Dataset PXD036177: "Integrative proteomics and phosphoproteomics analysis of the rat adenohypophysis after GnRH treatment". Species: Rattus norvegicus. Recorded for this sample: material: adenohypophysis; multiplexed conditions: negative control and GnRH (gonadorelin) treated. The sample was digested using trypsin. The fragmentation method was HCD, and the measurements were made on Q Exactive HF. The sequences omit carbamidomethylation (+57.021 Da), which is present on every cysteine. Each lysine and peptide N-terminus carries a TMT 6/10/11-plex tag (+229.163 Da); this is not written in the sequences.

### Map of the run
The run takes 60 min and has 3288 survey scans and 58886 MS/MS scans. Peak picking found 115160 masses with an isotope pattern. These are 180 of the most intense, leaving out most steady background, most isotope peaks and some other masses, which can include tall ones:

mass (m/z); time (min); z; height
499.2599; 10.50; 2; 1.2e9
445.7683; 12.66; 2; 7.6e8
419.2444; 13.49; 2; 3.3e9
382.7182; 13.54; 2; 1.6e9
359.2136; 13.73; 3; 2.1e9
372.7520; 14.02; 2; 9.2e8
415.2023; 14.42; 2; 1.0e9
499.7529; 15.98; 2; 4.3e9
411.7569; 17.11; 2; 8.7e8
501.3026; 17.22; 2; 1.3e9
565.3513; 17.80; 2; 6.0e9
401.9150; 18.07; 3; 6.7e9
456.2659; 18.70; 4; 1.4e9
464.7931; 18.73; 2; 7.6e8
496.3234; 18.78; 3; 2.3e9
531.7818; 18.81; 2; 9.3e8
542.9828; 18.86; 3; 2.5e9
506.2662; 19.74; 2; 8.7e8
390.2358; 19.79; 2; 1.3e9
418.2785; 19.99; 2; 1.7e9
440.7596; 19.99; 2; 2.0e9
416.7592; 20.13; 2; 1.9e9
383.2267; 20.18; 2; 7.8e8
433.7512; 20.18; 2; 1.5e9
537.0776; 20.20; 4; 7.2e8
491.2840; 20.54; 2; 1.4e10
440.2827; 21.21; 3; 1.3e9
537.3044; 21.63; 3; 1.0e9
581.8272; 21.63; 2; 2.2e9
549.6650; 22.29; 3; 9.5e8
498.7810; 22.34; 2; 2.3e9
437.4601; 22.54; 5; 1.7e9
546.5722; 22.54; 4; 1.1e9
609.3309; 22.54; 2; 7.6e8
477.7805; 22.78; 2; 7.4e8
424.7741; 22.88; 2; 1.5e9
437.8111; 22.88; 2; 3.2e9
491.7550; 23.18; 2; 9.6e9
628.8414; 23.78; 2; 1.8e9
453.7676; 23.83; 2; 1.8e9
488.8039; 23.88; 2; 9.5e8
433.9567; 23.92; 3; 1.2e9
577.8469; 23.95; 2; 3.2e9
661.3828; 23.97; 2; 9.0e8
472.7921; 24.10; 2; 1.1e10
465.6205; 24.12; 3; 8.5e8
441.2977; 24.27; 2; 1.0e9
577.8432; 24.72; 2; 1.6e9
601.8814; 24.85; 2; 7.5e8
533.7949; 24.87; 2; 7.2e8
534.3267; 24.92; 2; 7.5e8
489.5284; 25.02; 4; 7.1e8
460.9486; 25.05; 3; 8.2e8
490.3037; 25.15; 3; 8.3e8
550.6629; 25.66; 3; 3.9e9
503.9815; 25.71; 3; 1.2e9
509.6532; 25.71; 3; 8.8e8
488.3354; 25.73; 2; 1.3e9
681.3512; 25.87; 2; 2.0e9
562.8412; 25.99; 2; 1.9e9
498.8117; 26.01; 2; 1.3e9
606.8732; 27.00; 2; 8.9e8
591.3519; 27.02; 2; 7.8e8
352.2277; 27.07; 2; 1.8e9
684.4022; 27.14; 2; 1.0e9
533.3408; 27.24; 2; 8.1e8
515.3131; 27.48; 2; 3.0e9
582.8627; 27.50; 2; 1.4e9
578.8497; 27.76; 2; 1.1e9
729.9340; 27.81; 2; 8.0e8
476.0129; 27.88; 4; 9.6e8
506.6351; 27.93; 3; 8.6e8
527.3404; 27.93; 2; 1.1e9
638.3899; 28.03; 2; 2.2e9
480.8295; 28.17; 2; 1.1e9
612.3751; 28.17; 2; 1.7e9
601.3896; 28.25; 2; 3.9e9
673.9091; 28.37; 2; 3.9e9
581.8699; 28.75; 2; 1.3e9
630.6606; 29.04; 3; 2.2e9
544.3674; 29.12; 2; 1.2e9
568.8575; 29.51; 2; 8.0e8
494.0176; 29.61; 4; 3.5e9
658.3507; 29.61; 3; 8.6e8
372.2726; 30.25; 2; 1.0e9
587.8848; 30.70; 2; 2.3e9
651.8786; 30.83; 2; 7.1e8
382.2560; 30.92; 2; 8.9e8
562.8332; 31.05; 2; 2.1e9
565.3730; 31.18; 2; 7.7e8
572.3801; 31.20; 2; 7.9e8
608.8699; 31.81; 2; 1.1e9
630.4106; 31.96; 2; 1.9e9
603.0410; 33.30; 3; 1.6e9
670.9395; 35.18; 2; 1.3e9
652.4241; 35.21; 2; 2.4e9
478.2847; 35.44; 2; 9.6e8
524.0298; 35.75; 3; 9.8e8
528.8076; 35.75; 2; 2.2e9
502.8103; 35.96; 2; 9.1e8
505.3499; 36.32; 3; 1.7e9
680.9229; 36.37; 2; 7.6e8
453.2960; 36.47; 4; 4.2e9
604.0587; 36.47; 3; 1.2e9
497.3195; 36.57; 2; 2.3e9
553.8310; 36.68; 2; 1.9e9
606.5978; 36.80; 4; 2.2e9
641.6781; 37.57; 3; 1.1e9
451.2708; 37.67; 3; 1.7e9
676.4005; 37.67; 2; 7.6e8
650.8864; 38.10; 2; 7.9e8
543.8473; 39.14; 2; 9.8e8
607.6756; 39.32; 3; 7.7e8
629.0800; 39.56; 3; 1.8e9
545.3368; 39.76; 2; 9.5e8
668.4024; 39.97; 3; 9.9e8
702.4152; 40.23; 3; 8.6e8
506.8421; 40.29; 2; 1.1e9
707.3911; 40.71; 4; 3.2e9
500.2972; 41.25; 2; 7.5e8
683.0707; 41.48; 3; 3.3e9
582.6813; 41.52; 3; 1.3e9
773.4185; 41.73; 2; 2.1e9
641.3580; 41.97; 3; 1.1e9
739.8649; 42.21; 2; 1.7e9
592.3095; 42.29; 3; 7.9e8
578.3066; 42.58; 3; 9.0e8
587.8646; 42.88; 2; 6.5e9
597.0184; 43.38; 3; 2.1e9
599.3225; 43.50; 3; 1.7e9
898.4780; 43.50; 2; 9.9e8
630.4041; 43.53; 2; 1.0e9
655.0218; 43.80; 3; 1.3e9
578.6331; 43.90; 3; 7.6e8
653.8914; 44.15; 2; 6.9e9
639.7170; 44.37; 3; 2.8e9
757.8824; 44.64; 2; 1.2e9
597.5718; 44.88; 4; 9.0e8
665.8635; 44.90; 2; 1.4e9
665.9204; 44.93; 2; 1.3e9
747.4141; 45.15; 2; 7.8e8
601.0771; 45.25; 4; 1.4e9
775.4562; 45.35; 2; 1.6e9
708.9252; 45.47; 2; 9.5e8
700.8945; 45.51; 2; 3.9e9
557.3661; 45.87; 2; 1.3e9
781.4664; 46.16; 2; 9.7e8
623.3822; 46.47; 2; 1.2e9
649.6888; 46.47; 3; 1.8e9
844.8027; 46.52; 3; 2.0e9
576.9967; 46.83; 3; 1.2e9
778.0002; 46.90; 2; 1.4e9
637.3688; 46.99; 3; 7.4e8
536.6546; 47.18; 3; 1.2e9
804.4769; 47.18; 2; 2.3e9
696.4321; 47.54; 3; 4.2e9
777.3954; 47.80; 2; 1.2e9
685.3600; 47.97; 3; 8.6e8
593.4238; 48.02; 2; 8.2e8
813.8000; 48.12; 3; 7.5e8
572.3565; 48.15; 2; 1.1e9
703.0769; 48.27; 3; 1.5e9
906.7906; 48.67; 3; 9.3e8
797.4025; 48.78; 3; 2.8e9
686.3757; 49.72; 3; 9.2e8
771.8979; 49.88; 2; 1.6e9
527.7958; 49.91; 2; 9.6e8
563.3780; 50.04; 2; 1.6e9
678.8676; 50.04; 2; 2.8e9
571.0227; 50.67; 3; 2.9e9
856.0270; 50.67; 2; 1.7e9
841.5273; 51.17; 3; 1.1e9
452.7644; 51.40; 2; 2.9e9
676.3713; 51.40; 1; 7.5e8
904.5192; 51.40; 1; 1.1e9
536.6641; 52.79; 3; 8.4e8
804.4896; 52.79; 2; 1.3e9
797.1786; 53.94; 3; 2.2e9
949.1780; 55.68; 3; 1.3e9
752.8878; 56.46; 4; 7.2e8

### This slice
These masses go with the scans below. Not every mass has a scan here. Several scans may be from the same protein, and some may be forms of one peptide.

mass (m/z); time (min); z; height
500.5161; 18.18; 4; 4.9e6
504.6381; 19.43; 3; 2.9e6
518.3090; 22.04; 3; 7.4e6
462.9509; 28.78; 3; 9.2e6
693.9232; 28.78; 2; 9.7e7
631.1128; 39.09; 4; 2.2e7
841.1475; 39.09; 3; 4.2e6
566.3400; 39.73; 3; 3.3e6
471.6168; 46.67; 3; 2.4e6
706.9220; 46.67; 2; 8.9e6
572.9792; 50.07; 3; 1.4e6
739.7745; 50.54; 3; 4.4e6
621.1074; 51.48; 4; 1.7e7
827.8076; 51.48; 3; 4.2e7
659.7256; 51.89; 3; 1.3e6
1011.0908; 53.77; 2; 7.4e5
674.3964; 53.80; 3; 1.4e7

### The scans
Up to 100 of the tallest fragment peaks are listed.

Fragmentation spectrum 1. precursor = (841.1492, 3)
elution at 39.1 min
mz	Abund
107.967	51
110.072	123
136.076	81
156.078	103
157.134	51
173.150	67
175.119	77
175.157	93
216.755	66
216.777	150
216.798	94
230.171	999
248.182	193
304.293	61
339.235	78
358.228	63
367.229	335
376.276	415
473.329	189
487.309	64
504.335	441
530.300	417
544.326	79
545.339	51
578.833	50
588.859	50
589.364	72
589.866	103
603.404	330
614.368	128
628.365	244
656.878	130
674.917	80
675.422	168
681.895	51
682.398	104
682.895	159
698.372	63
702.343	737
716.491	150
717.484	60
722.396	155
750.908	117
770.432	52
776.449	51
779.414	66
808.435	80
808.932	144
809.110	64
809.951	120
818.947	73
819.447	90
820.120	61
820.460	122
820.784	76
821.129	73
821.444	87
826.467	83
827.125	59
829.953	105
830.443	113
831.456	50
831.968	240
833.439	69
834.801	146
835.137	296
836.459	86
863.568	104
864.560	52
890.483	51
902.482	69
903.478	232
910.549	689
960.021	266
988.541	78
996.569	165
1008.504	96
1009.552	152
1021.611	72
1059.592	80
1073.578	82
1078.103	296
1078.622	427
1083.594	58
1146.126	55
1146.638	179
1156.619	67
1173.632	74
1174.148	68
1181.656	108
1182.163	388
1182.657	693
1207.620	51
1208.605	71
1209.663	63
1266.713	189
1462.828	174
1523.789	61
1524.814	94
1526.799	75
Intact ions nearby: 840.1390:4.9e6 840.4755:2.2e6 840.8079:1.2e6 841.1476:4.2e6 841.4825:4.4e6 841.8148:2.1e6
Possible sequences:
  HYGDKPVGMGGTFLVQK, probability 99%
From: Ester hydrolase C11orf54 homolog (Q5U2Q3)
Peak labels: 110.072 = Imm-H, 136.076 = Imm-Y, 230.171 = whole tag, 339.235 = a1, 367.229 = b1, 376.276 = y1, 487.309 = y2-NH3, 504.335 = y2, 530.300 = b2, 578.833 = b6++, 603.404 = y3, 628.365 = b7++, 656.878 = b8++, 702.343 = b4, 716.491 = y4, 722.396 = b9++, 750.908 = b10++, 779.414 = b11++, 829.953 = b12++, 835.137 = parent-H2O+++, 863.568 = y5, 903.478 = b13++, 910.549 = y13++, 960.021 = b14++, 996.569 = y15++, 1009.552 = b15++, 1021.611 = y7, 1059.592 = b5, 1073.578 = b16++, 1078.103 = y16++, 1266.713 = y10, 1462.828 = y12

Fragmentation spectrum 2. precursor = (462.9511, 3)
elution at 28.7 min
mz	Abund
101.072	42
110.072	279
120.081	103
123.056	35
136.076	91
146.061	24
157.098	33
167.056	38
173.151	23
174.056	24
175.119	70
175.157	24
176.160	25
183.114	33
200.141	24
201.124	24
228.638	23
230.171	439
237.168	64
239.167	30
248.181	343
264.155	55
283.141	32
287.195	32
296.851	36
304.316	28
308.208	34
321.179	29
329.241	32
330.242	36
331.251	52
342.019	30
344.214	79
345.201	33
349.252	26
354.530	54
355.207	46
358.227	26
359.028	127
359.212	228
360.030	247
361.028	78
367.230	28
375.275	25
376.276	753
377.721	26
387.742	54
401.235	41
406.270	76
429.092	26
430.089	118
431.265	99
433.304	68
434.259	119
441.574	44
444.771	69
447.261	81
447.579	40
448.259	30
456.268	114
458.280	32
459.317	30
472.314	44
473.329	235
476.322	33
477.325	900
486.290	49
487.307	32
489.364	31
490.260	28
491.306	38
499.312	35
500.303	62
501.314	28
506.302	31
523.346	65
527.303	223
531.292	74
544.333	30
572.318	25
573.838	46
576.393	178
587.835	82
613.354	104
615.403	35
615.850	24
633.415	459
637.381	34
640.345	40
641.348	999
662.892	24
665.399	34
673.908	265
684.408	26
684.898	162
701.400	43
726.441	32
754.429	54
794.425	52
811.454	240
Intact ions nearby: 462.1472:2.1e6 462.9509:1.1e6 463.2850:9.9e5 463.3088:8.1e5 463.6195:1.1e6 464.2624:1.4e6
Possible sequences:
  EPANIGVTK, probability 99%
From: Tubulin polymerization-promoting protein family member 3 (Tppp3, Q5PPN5)
Peak labels: 157.098 = internal-GV, 183.114 = internal-VT-H2O, 201.124 = internal-VT, 230.171 = whole tag, 239.167 = y2++, 283.141 = internal-PAN, 308.208 = y4-H2O++, 359.212 = b1, 376.276 = y1, 456.268 = b2, 459.317 = y2-H2O, 477.325 = y2, 499.312 = a3, 506.302 = y8-NH3++, 527.303 = b3, 576.393 = y3, 613.354 = a4, 615.403 = y4-H2O, 633.415 = y4, 641.348 = b4, 726.441 = a5, 754.429 = b5, 794.425 = b6-NH3, 811.454 = b6

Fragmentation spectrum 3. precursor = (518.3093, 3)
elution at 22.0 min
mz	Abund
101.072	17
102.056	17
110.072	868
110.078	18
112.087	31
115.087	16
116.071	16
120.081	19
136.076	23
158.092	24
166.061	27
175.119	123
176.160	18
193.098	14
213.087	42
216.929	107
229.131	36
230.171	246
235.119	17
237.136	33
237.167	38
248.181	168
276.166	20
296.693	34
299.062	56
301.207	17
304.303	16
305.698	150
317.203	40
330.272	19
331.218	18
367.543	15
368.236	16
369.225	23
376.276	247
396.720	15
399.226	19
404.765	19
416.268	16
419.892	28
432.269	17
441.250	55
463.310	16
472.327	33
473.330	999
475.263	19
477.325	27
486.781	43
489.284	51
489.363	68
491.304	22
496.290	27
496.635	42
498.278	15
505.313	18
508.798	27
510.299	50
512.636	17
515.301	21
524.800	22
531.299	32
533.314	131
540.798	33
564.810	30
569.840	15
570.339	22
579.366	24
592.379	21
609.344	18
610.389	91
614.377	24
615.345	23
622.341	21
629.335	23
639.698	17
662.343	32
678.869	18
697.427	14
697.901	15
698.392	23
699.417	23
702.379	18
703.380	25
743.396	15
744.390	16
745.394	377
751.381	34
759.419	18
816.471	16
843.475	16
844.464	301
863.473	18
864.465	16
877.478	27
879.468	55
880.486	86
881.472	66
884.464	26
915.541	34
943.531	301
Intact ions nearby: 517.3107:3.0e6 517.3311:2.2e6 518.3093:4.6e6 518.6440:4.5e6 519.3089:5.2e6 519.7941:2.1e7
Possible sequences:
  TTTPDVVHPK, probability 99%
From: Oxidation resistance protein 1 (Oxr1, Q4V8B0)
Peak labels: 110.072 = Imm-H, 213.087 = internal-PD, 230.171 = whole tag, 235.119 = internal-HP, 237.136 = internal-VH, 237.167 = y2++, 305.698 = y3++, 331.218 = b1, 376.276 = y1, 404.765 = y5++, 432.269 = b2, 473.330 = y2, 505.313 = a3, 512.636 = parent-NH3+++, 515.301 = b3-H2O, 533.314 = b3, 540.798 = b8++, 592.379 = y3-H2O, 610.389 = y3, 745.394 = b5, 816.471 = a6, 844.464 = b6, 915.541 = a7, 943.531 = b7

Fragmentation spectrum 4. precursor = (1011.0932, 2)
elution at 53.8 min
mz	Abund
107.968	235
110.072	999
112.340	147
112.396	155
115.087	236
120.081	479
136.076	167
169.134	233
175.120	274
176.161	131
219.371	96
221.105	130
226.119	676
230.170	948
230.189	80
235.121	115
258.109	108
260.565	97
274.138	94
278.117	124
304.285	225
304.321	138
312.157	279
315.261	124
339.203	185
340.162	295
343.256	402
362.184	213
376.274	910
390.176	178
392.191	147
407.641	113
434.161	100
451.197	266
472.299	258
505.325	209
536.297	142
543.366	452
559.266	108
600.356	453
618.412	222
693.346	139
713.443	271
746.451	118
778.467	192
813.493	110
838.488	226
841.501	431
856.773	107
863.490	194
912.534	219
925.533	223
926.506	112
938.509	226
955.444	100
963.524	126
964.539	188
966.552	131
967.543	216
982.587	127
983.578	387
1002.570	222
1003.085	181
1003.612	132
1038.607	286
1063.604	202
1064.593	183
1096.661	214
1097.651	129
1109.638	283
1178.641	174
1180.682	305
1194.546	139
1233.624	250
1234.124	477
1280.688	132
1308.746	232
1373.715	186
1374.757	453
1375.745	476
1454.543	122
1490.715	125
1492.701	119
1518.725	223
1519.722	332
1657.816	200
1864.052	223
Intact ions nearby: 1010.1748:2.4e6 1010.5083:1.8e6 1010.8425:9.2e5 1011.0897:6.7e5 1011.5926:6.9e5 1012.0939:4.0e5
Possible sequences:
  LEQLQAALSGYLEK, probability 99%
From: WD repeat-containing protein 18 (Wdr18, Q499N3)
Peak labels: 136.076 = Imm-Y, 230.170 = whole tag, 315.261 = a1, 343.256 = b1, 376.274 = y1, 472.299 = b2, 505.325 = y2, 600.356 = b3, 618.412 = y3, 713.443 = b4, 838.488 = y5, 841.501 = b5, 912.534 = b6, 925.533 = y6, 966.552 = b7-NH3, 983.578 = b7, 1002.570 = parent-NH3++, 1038.607 = y7, 1096.661 = b8, 1109.638 = y8, 1180.682 = y9, 1308.746 = y10

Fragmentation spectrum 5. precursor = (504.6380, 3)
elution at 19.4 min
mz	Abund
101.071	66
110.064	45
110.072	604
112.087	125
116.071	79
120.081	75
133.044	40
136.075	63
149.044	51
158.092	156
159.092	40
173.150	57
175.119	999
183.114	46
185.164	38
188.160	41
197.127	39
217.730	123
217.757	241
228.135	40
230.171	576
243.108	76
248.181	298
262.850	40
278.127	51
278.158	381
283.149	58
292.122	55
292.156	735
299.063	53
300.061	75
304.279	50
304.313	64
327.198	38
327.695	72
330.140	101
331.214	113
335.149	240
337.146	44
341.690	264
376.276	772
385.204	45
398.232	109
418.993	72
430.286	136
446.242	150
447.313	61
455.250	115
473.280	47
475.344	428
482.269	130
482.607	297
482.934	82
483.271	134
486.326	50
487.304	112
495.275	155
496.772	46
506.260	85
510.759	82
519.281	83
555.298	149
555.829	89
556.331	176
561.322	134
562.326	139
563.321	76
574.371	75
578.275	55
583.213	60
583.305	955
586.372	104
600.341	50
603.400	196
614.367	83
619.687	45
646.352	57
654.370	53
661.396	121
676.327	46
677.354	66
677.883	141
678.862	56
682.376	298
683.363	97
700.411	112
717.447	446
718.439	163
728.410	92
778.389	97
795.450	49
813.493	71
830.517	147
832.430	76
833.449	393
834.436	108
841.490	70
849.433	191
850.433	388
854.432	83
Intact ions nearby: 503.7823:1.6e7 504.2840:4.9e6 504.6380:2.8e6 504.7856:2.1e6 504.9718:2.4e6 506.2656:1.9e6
Possible sequences:
  ESHVINQVK, probability 98%
From: Zinc finger, matrin-type 1 (Zmat1, A0ABK0KYD7)
Peak labels: 101.071 = Imm-Q, 110.072 = Imm-H, 230.171 = whole tag, 283.149 = b3-H2O++, 292.156 = b3++, 331.214 = a1, 341.690 = b4++, 376.276 = y1, 398.232 = b5++, 446.242 = b2, 455.250 = b6++, 475.344 = y2, 519.281 = b7++, 583.305 = b3, 586.372 = y3-NH3, 603.400 = y3, 682.376 = b4, 700.411 = y4-NH3, 717.447 = y4, 795.450 = b5, 813.493 = y5-NH3, 830.517 = y5

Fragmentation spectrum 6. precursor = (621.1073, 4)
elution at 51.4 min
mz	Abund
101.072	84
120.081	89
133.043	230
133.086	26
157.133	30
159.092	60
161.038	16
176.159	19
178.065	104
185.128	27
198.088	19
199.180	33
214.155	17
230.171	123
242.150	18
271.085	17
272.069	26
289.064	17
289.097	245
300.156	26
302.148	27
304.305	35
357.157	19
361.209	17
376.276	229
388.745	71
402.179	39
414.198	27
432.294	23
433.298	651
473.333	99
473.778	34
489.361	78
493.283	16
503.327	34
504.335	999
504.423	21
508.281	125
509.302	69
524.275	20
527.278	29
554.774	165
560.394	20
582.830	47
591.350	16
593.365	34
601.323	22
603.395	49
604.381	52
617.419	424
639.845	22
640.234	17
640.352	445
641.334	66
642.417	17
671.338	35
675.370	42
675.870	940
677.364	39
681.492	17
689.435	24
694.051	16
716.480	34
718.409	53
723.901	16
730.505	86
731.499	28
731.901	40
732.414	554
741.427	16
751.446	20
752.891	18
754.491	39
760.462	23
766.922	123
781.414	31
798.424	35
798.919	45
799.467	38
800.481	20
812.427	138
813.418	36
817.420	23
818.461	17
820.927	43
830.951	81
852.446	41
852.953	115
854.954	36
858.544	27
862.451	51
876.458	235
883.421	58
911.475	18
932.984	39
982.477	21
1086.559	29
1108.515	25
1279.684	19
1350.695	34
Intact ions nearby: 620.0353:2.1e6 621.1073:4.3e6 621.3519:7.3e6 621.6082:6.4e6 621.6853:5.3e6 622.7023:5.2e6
Possible sequences:
  TKEEAFDAICQLIAGK, probability 99%
From: Tubulin polymerization-promoting protein family member 3 (Tppp3, Q5PPN5)
Peak labels: 101.072 = Imm-Q, 120.081 = Imm-F, 133.043 = Imm-C(cam), 157.133 = internal-AI-CO, 185.128 = internal-AI, 214.155 = internal-QL-CO, 230.171 = whole tag, 242.150 = internal-QL, 289.097 = internal-CQ, 300.156 = internal-DAI, 376.276 = y1, 402.179 = internal-ICQ, 433.298 = y2, 504.335 = y3, 509.302 = b5++, 617.419 = y4, 640.352 = b7++, 675.870 = b8++, 723.901 = b9-NH3++, 730.505 = y5, 732.414 = b9++, 812.427 = b10++, 876.458 = b11++, 1279.684 = b7

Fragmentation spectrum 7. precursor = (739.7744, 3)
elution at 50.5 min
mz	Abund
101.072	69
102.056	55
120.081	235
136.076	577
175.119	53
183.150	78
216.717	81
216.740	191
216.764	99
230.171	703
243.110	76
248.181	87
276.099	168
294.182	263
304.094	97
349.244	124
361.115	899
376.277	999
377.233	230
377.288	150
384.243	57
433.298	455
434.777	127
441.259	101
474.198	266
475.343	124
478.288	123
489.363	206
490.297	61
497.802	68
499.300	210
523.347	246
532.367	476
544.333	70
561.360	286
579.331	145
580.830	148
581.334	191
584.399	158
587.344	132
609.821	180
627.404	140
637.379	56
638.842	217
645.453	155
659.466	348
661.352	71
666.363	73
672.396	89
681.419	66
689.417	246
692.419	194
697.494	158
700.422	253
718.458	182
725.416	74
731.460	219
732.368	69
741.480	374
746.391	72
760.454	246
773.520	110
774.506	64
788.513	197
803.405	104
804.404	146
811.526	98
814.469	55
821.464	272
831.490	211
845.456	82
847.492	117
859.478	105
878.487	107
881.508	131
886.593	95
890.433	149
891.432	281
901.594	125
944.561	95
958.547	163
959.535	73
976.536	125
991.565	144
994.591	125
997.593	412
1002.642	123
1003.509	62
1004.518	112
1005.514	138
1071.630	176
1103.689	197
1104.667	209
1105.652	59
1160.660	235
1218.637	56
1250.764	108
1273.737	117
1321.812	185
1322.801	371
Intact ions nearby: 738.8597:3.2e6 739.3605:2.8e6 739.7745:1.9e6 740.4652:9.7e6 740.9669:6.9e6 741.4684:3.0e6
Possible sequences:
  GLALLNGEYLLAAQQGK, probability 99%
From: WD repeat-containing protein 18 (Wdr18, Q499N3)
Peak labels: 101.072 = Imm-Q, 102.056 = Imm-E, 136.076 = Imm-Y, 230.171 = whole tag, 376.277 = y1, 433.298 = y2, 544.333 = y3-NH3, 561.360 = y3, 584.399 = b4, 672.396 = y4-NH3, 689.417 = y4, 760.454 = y5, 811.526 = b6, 814.469 = y6-NH3, 831.490 = y6, 997.593 = b8, 1160.660 = b9, 1273.737 = b10
Another precursor seems to contribute: FTTLEGLLK/2 at m/z 740.46, with 478.288 = b2, 489.363 = y2, 659.466 = y4, 692.419 = b4, 788.513 = y5, 821.464 = b5, 878.487 = b6, 901.594 = y6, 991.565 = b7, 1002.642 = y7, 1103.689 = y8

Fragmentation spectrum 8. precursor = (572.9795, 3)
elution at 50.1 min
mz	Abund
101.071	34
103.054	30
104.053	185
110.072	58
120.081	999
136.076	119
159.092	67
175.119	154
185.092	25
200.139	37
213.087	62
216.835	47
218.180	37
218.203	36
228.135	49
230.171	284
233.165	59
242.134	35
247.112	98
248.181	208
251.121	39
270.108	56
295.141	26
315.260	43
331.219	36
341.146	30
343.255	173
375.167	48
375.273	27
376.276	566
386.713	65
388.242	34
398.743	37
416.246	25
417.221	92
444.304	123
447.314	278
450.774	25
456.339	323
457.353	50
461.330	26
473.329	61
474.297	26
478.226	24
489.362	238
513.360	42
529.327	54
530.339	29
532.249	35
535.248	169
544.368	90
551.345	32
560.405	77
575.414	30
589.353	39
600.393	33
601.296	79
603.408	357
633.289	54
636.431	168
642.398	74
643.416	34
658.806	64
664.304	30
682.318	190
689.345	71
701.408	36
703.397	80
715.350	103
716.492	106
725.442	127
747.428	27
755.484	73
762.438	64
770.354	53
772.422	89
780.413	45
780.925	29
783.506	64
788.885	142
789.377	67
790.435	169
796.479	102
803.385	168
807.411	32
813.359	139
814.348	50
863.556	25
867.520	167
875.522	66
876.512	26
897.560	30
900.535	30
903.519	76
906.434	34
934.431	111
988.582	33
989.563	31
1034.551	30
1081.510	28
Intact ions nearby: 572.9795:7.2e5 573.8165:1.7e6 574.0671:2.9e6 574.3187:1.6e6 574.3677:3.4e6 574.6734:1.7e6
Possible sequences:
  WTGDNMFFIK, probability 99%
From: Oxidation resistance protein 1 (Oxr1, Q4V8B0)
Peak labels: 104.053 = Imm-M, 120.081 = Imm-F, 159.092 = Imm-W, 230.171 = whole tag, 376.276 = y1, 416.246 = b1, 489.362 = y2, 636.431 = y3, 689.345 = b4, 783.506 = y4, 803.385 = b5, 906.434 = a6, 934.431 = b6, 1081.510 = b7

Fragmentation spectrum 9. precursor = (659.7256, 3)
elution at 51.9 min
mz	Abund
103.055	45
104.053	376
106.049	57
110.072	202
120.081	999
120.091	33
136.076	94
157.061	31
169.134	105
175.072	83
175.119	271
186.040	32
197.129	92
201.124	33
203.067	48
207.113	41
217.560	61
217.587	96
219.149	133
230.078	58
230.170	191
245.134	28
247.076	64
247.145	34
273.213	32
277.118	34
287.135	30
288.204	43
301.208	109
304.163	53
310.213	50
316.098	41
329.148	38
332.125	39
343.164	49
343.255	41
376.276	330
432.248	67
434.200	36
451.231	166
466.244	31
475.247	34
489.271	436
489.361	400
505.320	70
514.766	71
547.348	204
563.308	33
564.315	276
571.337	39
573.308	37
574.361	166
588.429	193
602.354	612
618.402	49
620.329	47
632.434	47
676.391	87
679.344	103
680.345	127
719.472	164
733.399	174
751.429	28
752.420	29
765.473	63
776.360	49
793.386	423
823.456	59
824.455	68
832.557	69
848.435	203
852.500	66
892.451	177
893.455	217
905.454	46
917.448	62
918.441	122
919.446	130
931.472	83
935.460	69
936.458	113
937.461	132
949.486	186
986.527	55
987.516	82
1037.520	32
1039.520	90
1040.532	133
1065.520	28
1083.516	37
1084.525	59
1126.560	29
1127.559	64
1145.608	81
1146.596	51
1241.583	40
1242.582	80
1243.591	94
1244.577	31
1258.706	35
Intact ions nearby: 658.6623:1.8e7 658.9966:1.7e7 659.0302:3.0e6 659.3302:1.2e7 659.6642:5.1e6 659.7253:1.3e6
Possible sequences:
  TMTGLDTPVLMVIK, probability 99%
From: Oxidation resistance protein 1 (Oxr1, Q4V8B0)
Peak labels: 104.053 = Imm-M, 230.170 = whole tag, 310.213 = internal-PVL, 376.276 = y1, 489.361 = y2, 563.308 = b3, 588.429 = y3, 620.329 = b4, 719.472 = y4, 832.557 = y5, 848.435 = b6, 931.472 = b7-H2O, 949.486 = b7, 1145.608 = b9, 1258.706 = b10

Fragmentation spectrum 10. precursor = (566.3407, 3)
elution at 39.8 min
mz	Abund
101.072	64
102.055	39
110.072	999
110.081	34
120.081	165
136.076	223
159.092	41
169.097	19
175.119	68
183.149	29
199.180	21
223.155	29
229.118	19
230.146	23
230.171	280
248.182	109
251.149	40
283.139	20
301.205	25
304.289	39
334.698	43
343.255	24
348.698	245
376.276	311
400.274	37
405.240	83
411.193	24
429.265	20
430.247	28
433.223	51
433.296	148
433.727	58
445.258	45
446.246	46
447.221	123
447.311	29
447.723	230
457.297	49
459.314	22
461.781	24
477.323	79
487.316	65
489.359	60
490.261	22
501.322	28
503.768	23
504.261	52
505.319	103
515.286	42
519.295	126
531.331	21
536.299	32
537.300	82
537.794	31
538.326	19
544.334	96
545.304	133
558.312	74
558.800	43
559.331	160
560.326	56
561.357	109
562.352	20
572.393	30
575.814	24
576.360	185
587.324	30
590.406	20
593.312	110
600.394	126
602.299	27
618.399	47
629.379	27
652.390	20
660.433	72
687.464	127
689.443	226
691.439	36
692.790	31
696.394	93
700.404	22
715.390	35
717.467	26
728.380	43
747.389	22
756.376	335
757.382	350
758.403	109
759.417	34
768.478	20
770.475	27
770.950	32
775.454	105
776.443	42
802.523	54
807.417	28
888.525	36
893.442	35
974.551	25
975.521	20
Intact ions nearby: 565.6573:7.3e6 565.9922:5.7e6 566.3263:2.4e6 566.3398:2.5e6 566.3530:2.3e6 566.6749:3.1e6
Possible sequences:
  SELHLLDVQGK, probability 99%
From: U3 small nucleolar RNA-associated protein 11 (Utp11, A6IS47)
Peak labels: 101.072 = Imm-Q, 102.055 = Imm-E, 110.072 = Imm-H, 230.171 = whole tag, 348.698 = b4++, 376.276 = y1, 405.240 = b5++, 433.296 = y2, 446.246 = b2, 461.781 = b6++, 477.323 = internal-LHLL, 501.322 = y7++, 519.295 = b7++, 531.331 = a3, 544.334 = y3-NH3, 559.331 = b3, 561.357 = y3, 660.433 = y4, 696.394 = b4, 775.454 = y5, 888.525 = y6

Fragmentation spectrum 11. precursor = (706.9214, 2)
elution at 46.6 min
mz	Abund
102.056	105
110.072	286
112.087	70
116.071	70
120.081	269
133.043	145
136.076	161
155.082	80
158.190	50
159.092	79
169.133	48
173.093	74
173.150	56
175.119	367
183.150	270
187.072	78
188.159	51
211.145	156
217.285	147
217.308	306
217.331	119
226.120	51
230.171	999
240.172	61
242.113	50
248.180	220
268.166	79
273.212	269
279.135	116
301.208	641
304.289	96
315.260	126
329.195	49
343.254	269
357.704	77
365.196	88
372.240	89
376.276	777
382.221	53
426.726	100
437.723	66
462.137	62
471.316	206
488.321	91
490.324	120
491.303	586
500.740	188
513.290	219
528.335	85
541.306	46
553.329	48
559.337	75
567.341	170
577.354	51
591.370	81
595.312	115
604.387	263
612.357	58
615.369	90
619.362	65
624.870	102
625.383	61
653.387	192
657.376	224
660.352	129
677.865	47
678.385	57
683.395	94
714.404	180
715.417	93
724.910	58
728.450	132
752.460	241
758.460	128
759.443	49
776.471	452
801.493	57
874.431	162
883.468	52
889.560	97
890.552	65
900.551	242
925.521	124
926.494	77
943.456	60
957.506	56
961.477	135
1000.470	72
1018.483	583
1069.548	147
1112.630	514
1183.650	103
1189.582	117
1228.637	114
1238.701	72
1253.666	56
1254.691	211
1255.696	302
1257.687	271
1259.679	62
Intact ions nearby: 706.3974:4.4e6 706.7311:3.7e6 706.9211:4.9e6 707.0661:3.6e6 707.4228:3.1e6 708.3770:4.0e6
Possible sequences:
  APDVAIEVLTR, probability 99%
From: Homeobox protein cut-like 1 (Cux1, P53565)
Peak labels: 102.056 = Imm-E, 112.087 = Imm-R-NH3, 175.119 = y1, 230.171 = whole tag, 273.212 = a1, 301.208 = b1, 488.321 = y4, 513.290 = b3, 612.357 = b4, 683.395 = b5, 900.551 = y8, 925.521 = b7, 1112.630 = y10

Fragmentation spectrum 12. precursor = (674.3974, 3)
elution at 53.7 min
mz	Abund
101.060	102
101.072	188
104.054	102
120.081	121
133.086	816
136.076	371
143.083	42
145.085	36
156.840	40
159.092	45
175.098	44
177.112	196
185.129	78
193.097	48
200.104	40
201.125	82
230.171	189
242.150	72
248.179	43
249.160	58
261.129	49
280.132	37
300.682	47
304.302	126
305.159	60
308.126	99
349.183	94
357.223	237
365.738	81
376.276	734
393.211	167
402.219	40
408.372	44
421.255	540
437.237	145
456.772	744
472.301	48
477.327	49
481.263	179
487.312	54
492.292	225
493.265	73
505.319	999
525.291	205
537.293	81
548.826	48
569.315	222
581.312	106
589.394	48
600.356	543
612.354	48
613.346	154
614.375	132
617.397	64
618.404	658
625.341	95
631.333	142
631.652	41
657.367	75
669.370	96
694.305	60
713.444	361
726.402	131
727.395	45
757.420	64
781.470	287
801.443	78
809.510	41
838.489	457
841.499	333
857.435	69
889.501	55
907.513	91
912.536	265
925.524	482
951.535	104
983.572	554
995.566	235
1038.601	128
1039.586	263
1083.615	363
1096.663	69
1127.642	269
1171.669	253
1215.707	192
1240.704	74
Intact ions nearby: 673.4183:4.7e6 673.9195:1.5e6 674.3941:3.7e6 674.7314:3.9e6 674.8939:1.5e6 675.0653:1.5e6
The same neutral mass as scan 4, at another charge and at about the same time. Recurring here: scan 4's b7, b8, y1, y2, y3, y5, y6 and y7.
Possible sequences:
  LEQLQAALSGYLEK, probability 99%
From: WD repeat-containing protein 18 (Wdr18, Q499N3)
Peak labels: 101.072 = Imm-Q, 136.076 = Imm-Y, 143.083 = internal-AA, 185.129 = internal-AL, 200.104 = internal-QA, 201.125 = internal-LS, 230.171 = whole tag, 242.150 = internal-QL, 308.126 = internal-SGY, 376.276 = y1, 472.301 = b2, 487.312 = y2-H2O, 505.319 = y2, 600.356 = b3, 618.404 = y3, 713.444 = b4, 781.470 = y4, 838.489 = y5, 841.499 = b5, 907.513 = y6-H2O, 912.536 = b6, 925.524 = y6, 983.572 = b7, 1038.601 = y7, 1096.663 = b8, 1240.704 = b10

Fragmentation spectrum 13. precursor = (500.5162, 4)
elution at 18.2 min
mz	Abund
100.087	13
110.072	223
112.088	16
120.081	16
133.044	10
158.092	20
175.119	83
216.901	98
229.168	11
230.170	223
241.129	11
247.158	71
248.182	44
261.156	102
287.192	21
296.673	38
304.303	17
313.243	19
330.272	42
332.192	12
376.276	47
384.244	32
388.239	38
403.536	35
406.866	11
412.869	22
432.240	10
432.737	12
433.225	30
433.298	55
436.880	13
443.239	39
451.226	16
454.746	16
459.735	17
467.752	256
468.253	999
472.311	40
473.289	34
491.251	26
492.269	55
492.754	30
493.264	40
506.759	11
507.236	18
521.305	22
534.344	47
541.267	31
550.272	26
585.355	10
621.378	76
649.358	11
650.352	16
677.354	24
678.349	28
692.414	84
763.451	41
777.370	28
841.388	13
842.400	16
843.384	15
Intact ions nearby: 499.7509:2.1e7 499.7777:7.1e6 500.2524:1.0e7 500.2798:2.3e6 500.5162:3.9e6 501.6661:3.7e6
Possible sequences:
  GPHAASDFSHAASTGK, probability 99%
From: Melanoma-associated antigen D1 (Maged1, Q9ES73)
Peak labels: 110.072 = Imm-H, 120.081 = Imm-F, 230.170 = whole tag, 261.156 = b3++, 287.192 = b1, 296.673 = b4++, 332.192 = b5++, 376.276 = y1, 384.244 = b2, 412.869 = b10+++, 433.225 = b7++, 433.298 = y2, 506.759 = b8++, 521.305 = b3, 534.344 = y3, 541.267 = b9-H2O++, 550.272 = b9++, 621.378 = y4, 692.414 = y5, 763.451 = y6

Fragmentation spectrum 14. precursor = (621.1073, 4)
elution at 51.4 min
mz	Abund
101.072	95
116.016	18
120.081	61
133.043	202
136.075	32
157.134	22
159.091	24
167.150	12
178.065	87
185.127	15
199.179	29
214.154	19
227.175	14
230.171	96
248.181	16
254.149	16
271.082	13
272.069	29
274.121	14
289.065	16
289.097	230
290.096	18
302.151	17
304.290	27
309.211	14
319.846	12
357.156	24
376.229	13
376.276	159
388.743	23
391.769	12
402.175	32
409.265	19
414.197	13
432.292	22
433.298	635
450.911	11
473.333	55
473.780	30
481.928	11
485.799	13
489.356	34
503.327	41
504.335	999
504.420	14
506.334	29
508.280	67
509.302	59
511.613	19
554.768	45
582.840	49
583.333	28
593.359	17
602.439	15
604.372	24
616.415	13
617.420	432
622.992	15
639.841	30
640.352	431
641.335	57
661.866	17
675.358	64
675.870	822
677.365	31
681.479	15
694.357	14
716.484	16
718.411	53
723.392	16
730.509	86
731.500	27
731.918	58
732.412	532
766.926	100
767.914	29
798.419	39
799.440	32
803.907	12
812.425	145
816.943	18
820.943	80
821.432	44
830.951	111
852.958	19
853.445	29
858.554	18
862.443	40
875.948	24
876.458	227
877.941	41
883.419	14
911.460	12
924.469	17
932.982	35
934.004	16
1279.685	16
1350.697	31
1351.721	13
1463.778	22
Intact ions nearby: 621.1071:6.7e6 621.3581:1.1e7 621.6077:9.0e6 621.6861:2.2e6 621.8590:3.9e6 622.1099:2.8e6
Same precursor as scan 6 and at about the same time. Shared peaks include scan 6's b9++, b10++, b11++, y1, y2, y3, y4 and y5.
Possible sequences:
  TKEEAFDAICQLIAGK, probability 99%
From: Tubulin polymerization-promoting protein family member 3 (Tppp3, Q5PPN5)
Peak labels: 101.072 = Imm-Q, 120.081 = Imm-F, 133.043 = Imm-C(cam), 157.134 = internal-AI-CO, 185.127 = internal-AI, 199.179 = internal-LI-CO, 227.175 = internal-LI, 230.171 = whole tag, 274.121 = internal-IC, 289.097 = internal-CQ, 309.211 = y4++, 376.276 = y1, 409.265 = b3++, 433.298 = y2, 473.780 = b4++, 504.335 = y3, 509.302 = b5++, 582.840 = b6++, 593.359 = y9-NH3++, 617.420 = y4, 640.352 = b7++, 675.870 = b8++, 730.509 = y5, 732.412 = b9++, 803.907 = b10-NH3++, 812.425 = b10++, 858.554 = y6, 876.458 = b11++, 1279.685 = b7

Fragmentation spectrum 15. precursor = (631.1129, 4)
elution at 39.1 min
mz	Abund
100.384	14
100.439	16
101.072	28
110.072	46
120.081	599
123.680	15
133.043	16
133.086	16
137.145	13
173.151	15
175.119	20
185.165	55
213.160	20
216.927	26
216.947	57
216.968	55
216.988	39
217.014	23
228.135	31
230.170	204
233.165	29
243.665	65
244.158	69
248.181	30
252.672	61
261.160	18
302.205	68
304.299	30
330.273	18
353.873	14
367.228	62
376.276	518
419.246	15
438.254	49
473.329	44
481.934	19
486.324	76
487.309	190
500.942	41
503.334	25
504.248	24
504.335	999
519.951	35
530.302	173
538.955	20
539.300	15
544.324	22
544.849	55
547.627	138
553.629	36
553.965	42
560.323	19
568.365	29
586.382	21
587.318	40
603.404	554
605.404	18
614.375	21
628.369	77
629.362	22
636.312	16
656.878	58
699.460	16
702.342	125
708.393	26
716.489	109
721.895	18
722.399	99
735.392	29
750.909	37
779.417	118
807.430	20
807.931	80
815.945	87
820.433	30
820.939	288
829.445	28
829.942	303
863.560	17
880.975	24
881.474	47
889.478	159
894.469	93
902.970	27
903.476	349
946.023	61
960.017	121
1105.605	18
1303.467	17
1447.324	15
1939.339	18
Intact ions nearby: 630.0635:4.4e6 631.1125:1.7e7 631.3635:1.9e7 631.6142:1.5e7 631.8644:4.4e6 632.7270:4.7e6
The same neutral mass as scan 1, at another charge and at about the same time. Recurring here: scan 1's b12++, b13++, b14++, y1, y2, y3, y4 and y5.
Possible sequences:
  HYGDKPVGMGGTFLVQK, probability 99%
From: Ester hydrolase C11orf54 homolog (Q5U2Q3)
Peak labels: 101.072 = Imm-Q, 110.072 = Imm-H, 120.081 = Imm-F, 185.165 = internal-LV-CO, 213.160 = internal-LV, 228.135 = internal-VQ, 230.170 = whole tag, 233.165 = internal-FL-CO, 244.158 = y2-NH3++, 252.672 = y2++, 261.160 = internal-FL, 302.205 = y3++, 353.873 = b5+++, 367.228 = b1, 376.276 = y1, 419.246 = b7+++, 438.254 = b8+++, 481.934 = b9+++, 486.324 = y2-H2O, 487.309 = y2-NH3, 500.942 = b10+++, 504.335 = y2, 519.951 = b11+++, 553.629 = b12+++, 553.965 = b12+++ isotope, 586.382 = y3-NH3, 587.318 = b3, 603.404 = y3, 628.369 = b7++, 656.878 = b8++, 699.460 = y4-NH3, 702.342 = b4, 716.489 = y4, 722.399 = b9++, 750.909 = b10++, 779.417 = b11++, 820.939 = b12-H2O++, 829.942 = b12++, 863.560 = y5, 894.469 = b13-H2O++, 903.476 = b13++, 960.017 = b14++

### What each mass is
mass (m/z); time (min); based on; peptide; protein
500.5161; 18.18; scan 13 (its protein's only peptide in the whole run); GPHAASDFSHAASTGK; Maged1 (rests on one peptide)
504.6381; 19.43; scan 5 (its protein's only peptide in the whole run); ESHVINQVK; Zmat1 (rests on one peptide)
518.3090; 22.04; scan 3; TTTPDVVHPK; Oxr1
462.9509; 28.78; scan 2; EPANIGVTK; Tppp3
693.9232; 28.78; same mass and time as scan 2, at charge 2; EPANIGVTK; Tppp3
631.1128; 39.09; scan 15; HYGDKPVGMGGTFLVQK; Ester hydrolase C11orf54 homolog (Q5U2Q3)
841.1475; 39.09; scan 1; HYGDKPVGMGGTFLVQK; Ester hydrolase C11orf54 homolog (Q5U2Q3)
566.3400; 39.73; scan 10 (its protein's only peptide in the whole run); SELHLLDVQGK; Utp11 (rests on one peptide)
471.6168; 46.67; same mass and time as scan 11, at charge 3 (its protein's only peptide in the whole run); APDVAIEVLTR; Cux1 (rests on one peptide)
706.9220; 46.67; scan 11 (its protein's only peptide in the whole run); APDVAIEVLTR; Cux1 (rests on one peptide)
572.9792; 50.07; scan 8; WTGDNMFFIK; Oxr1
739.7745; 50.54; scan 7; GLALLNGEYLLAAQQGK; Wdr18
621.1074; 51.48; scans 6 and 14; TKEEAFDAICQLIAGK; Tppp3
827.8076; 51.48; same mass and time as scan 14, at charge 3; TKEEAFDAICQLIAGK; Tppp3
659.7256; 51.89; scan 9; TMTGLDTPVLMVIK; Oxr1
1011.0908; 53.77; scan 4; LEQLQAALSGYLEK; Wdr18
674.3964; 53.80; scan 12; LEQLQAALSGYLEK; Wdr18

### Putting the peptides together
- Scans 2, 6 and 14: 2 peptides of Tubulin polymerization-promoting protein family member 3 (Tppp3, Q5PPN5). These scans cover residues 91-115 of its 176 residues.
- Scans 3, 8 and 9: 3 peptides of Oxidation resistance protein 1 (Oxr1, Q4V8B0). These scans cover residues 167-176, 720-733 and 774-783 of its 839 residues.
- Scans 4, 7 and 12: 2 peptides of WD repeat-containing protein 18 (Wdr18, Q499N3). These scans cover residues 43-59 and 376-389 of its 431 residues.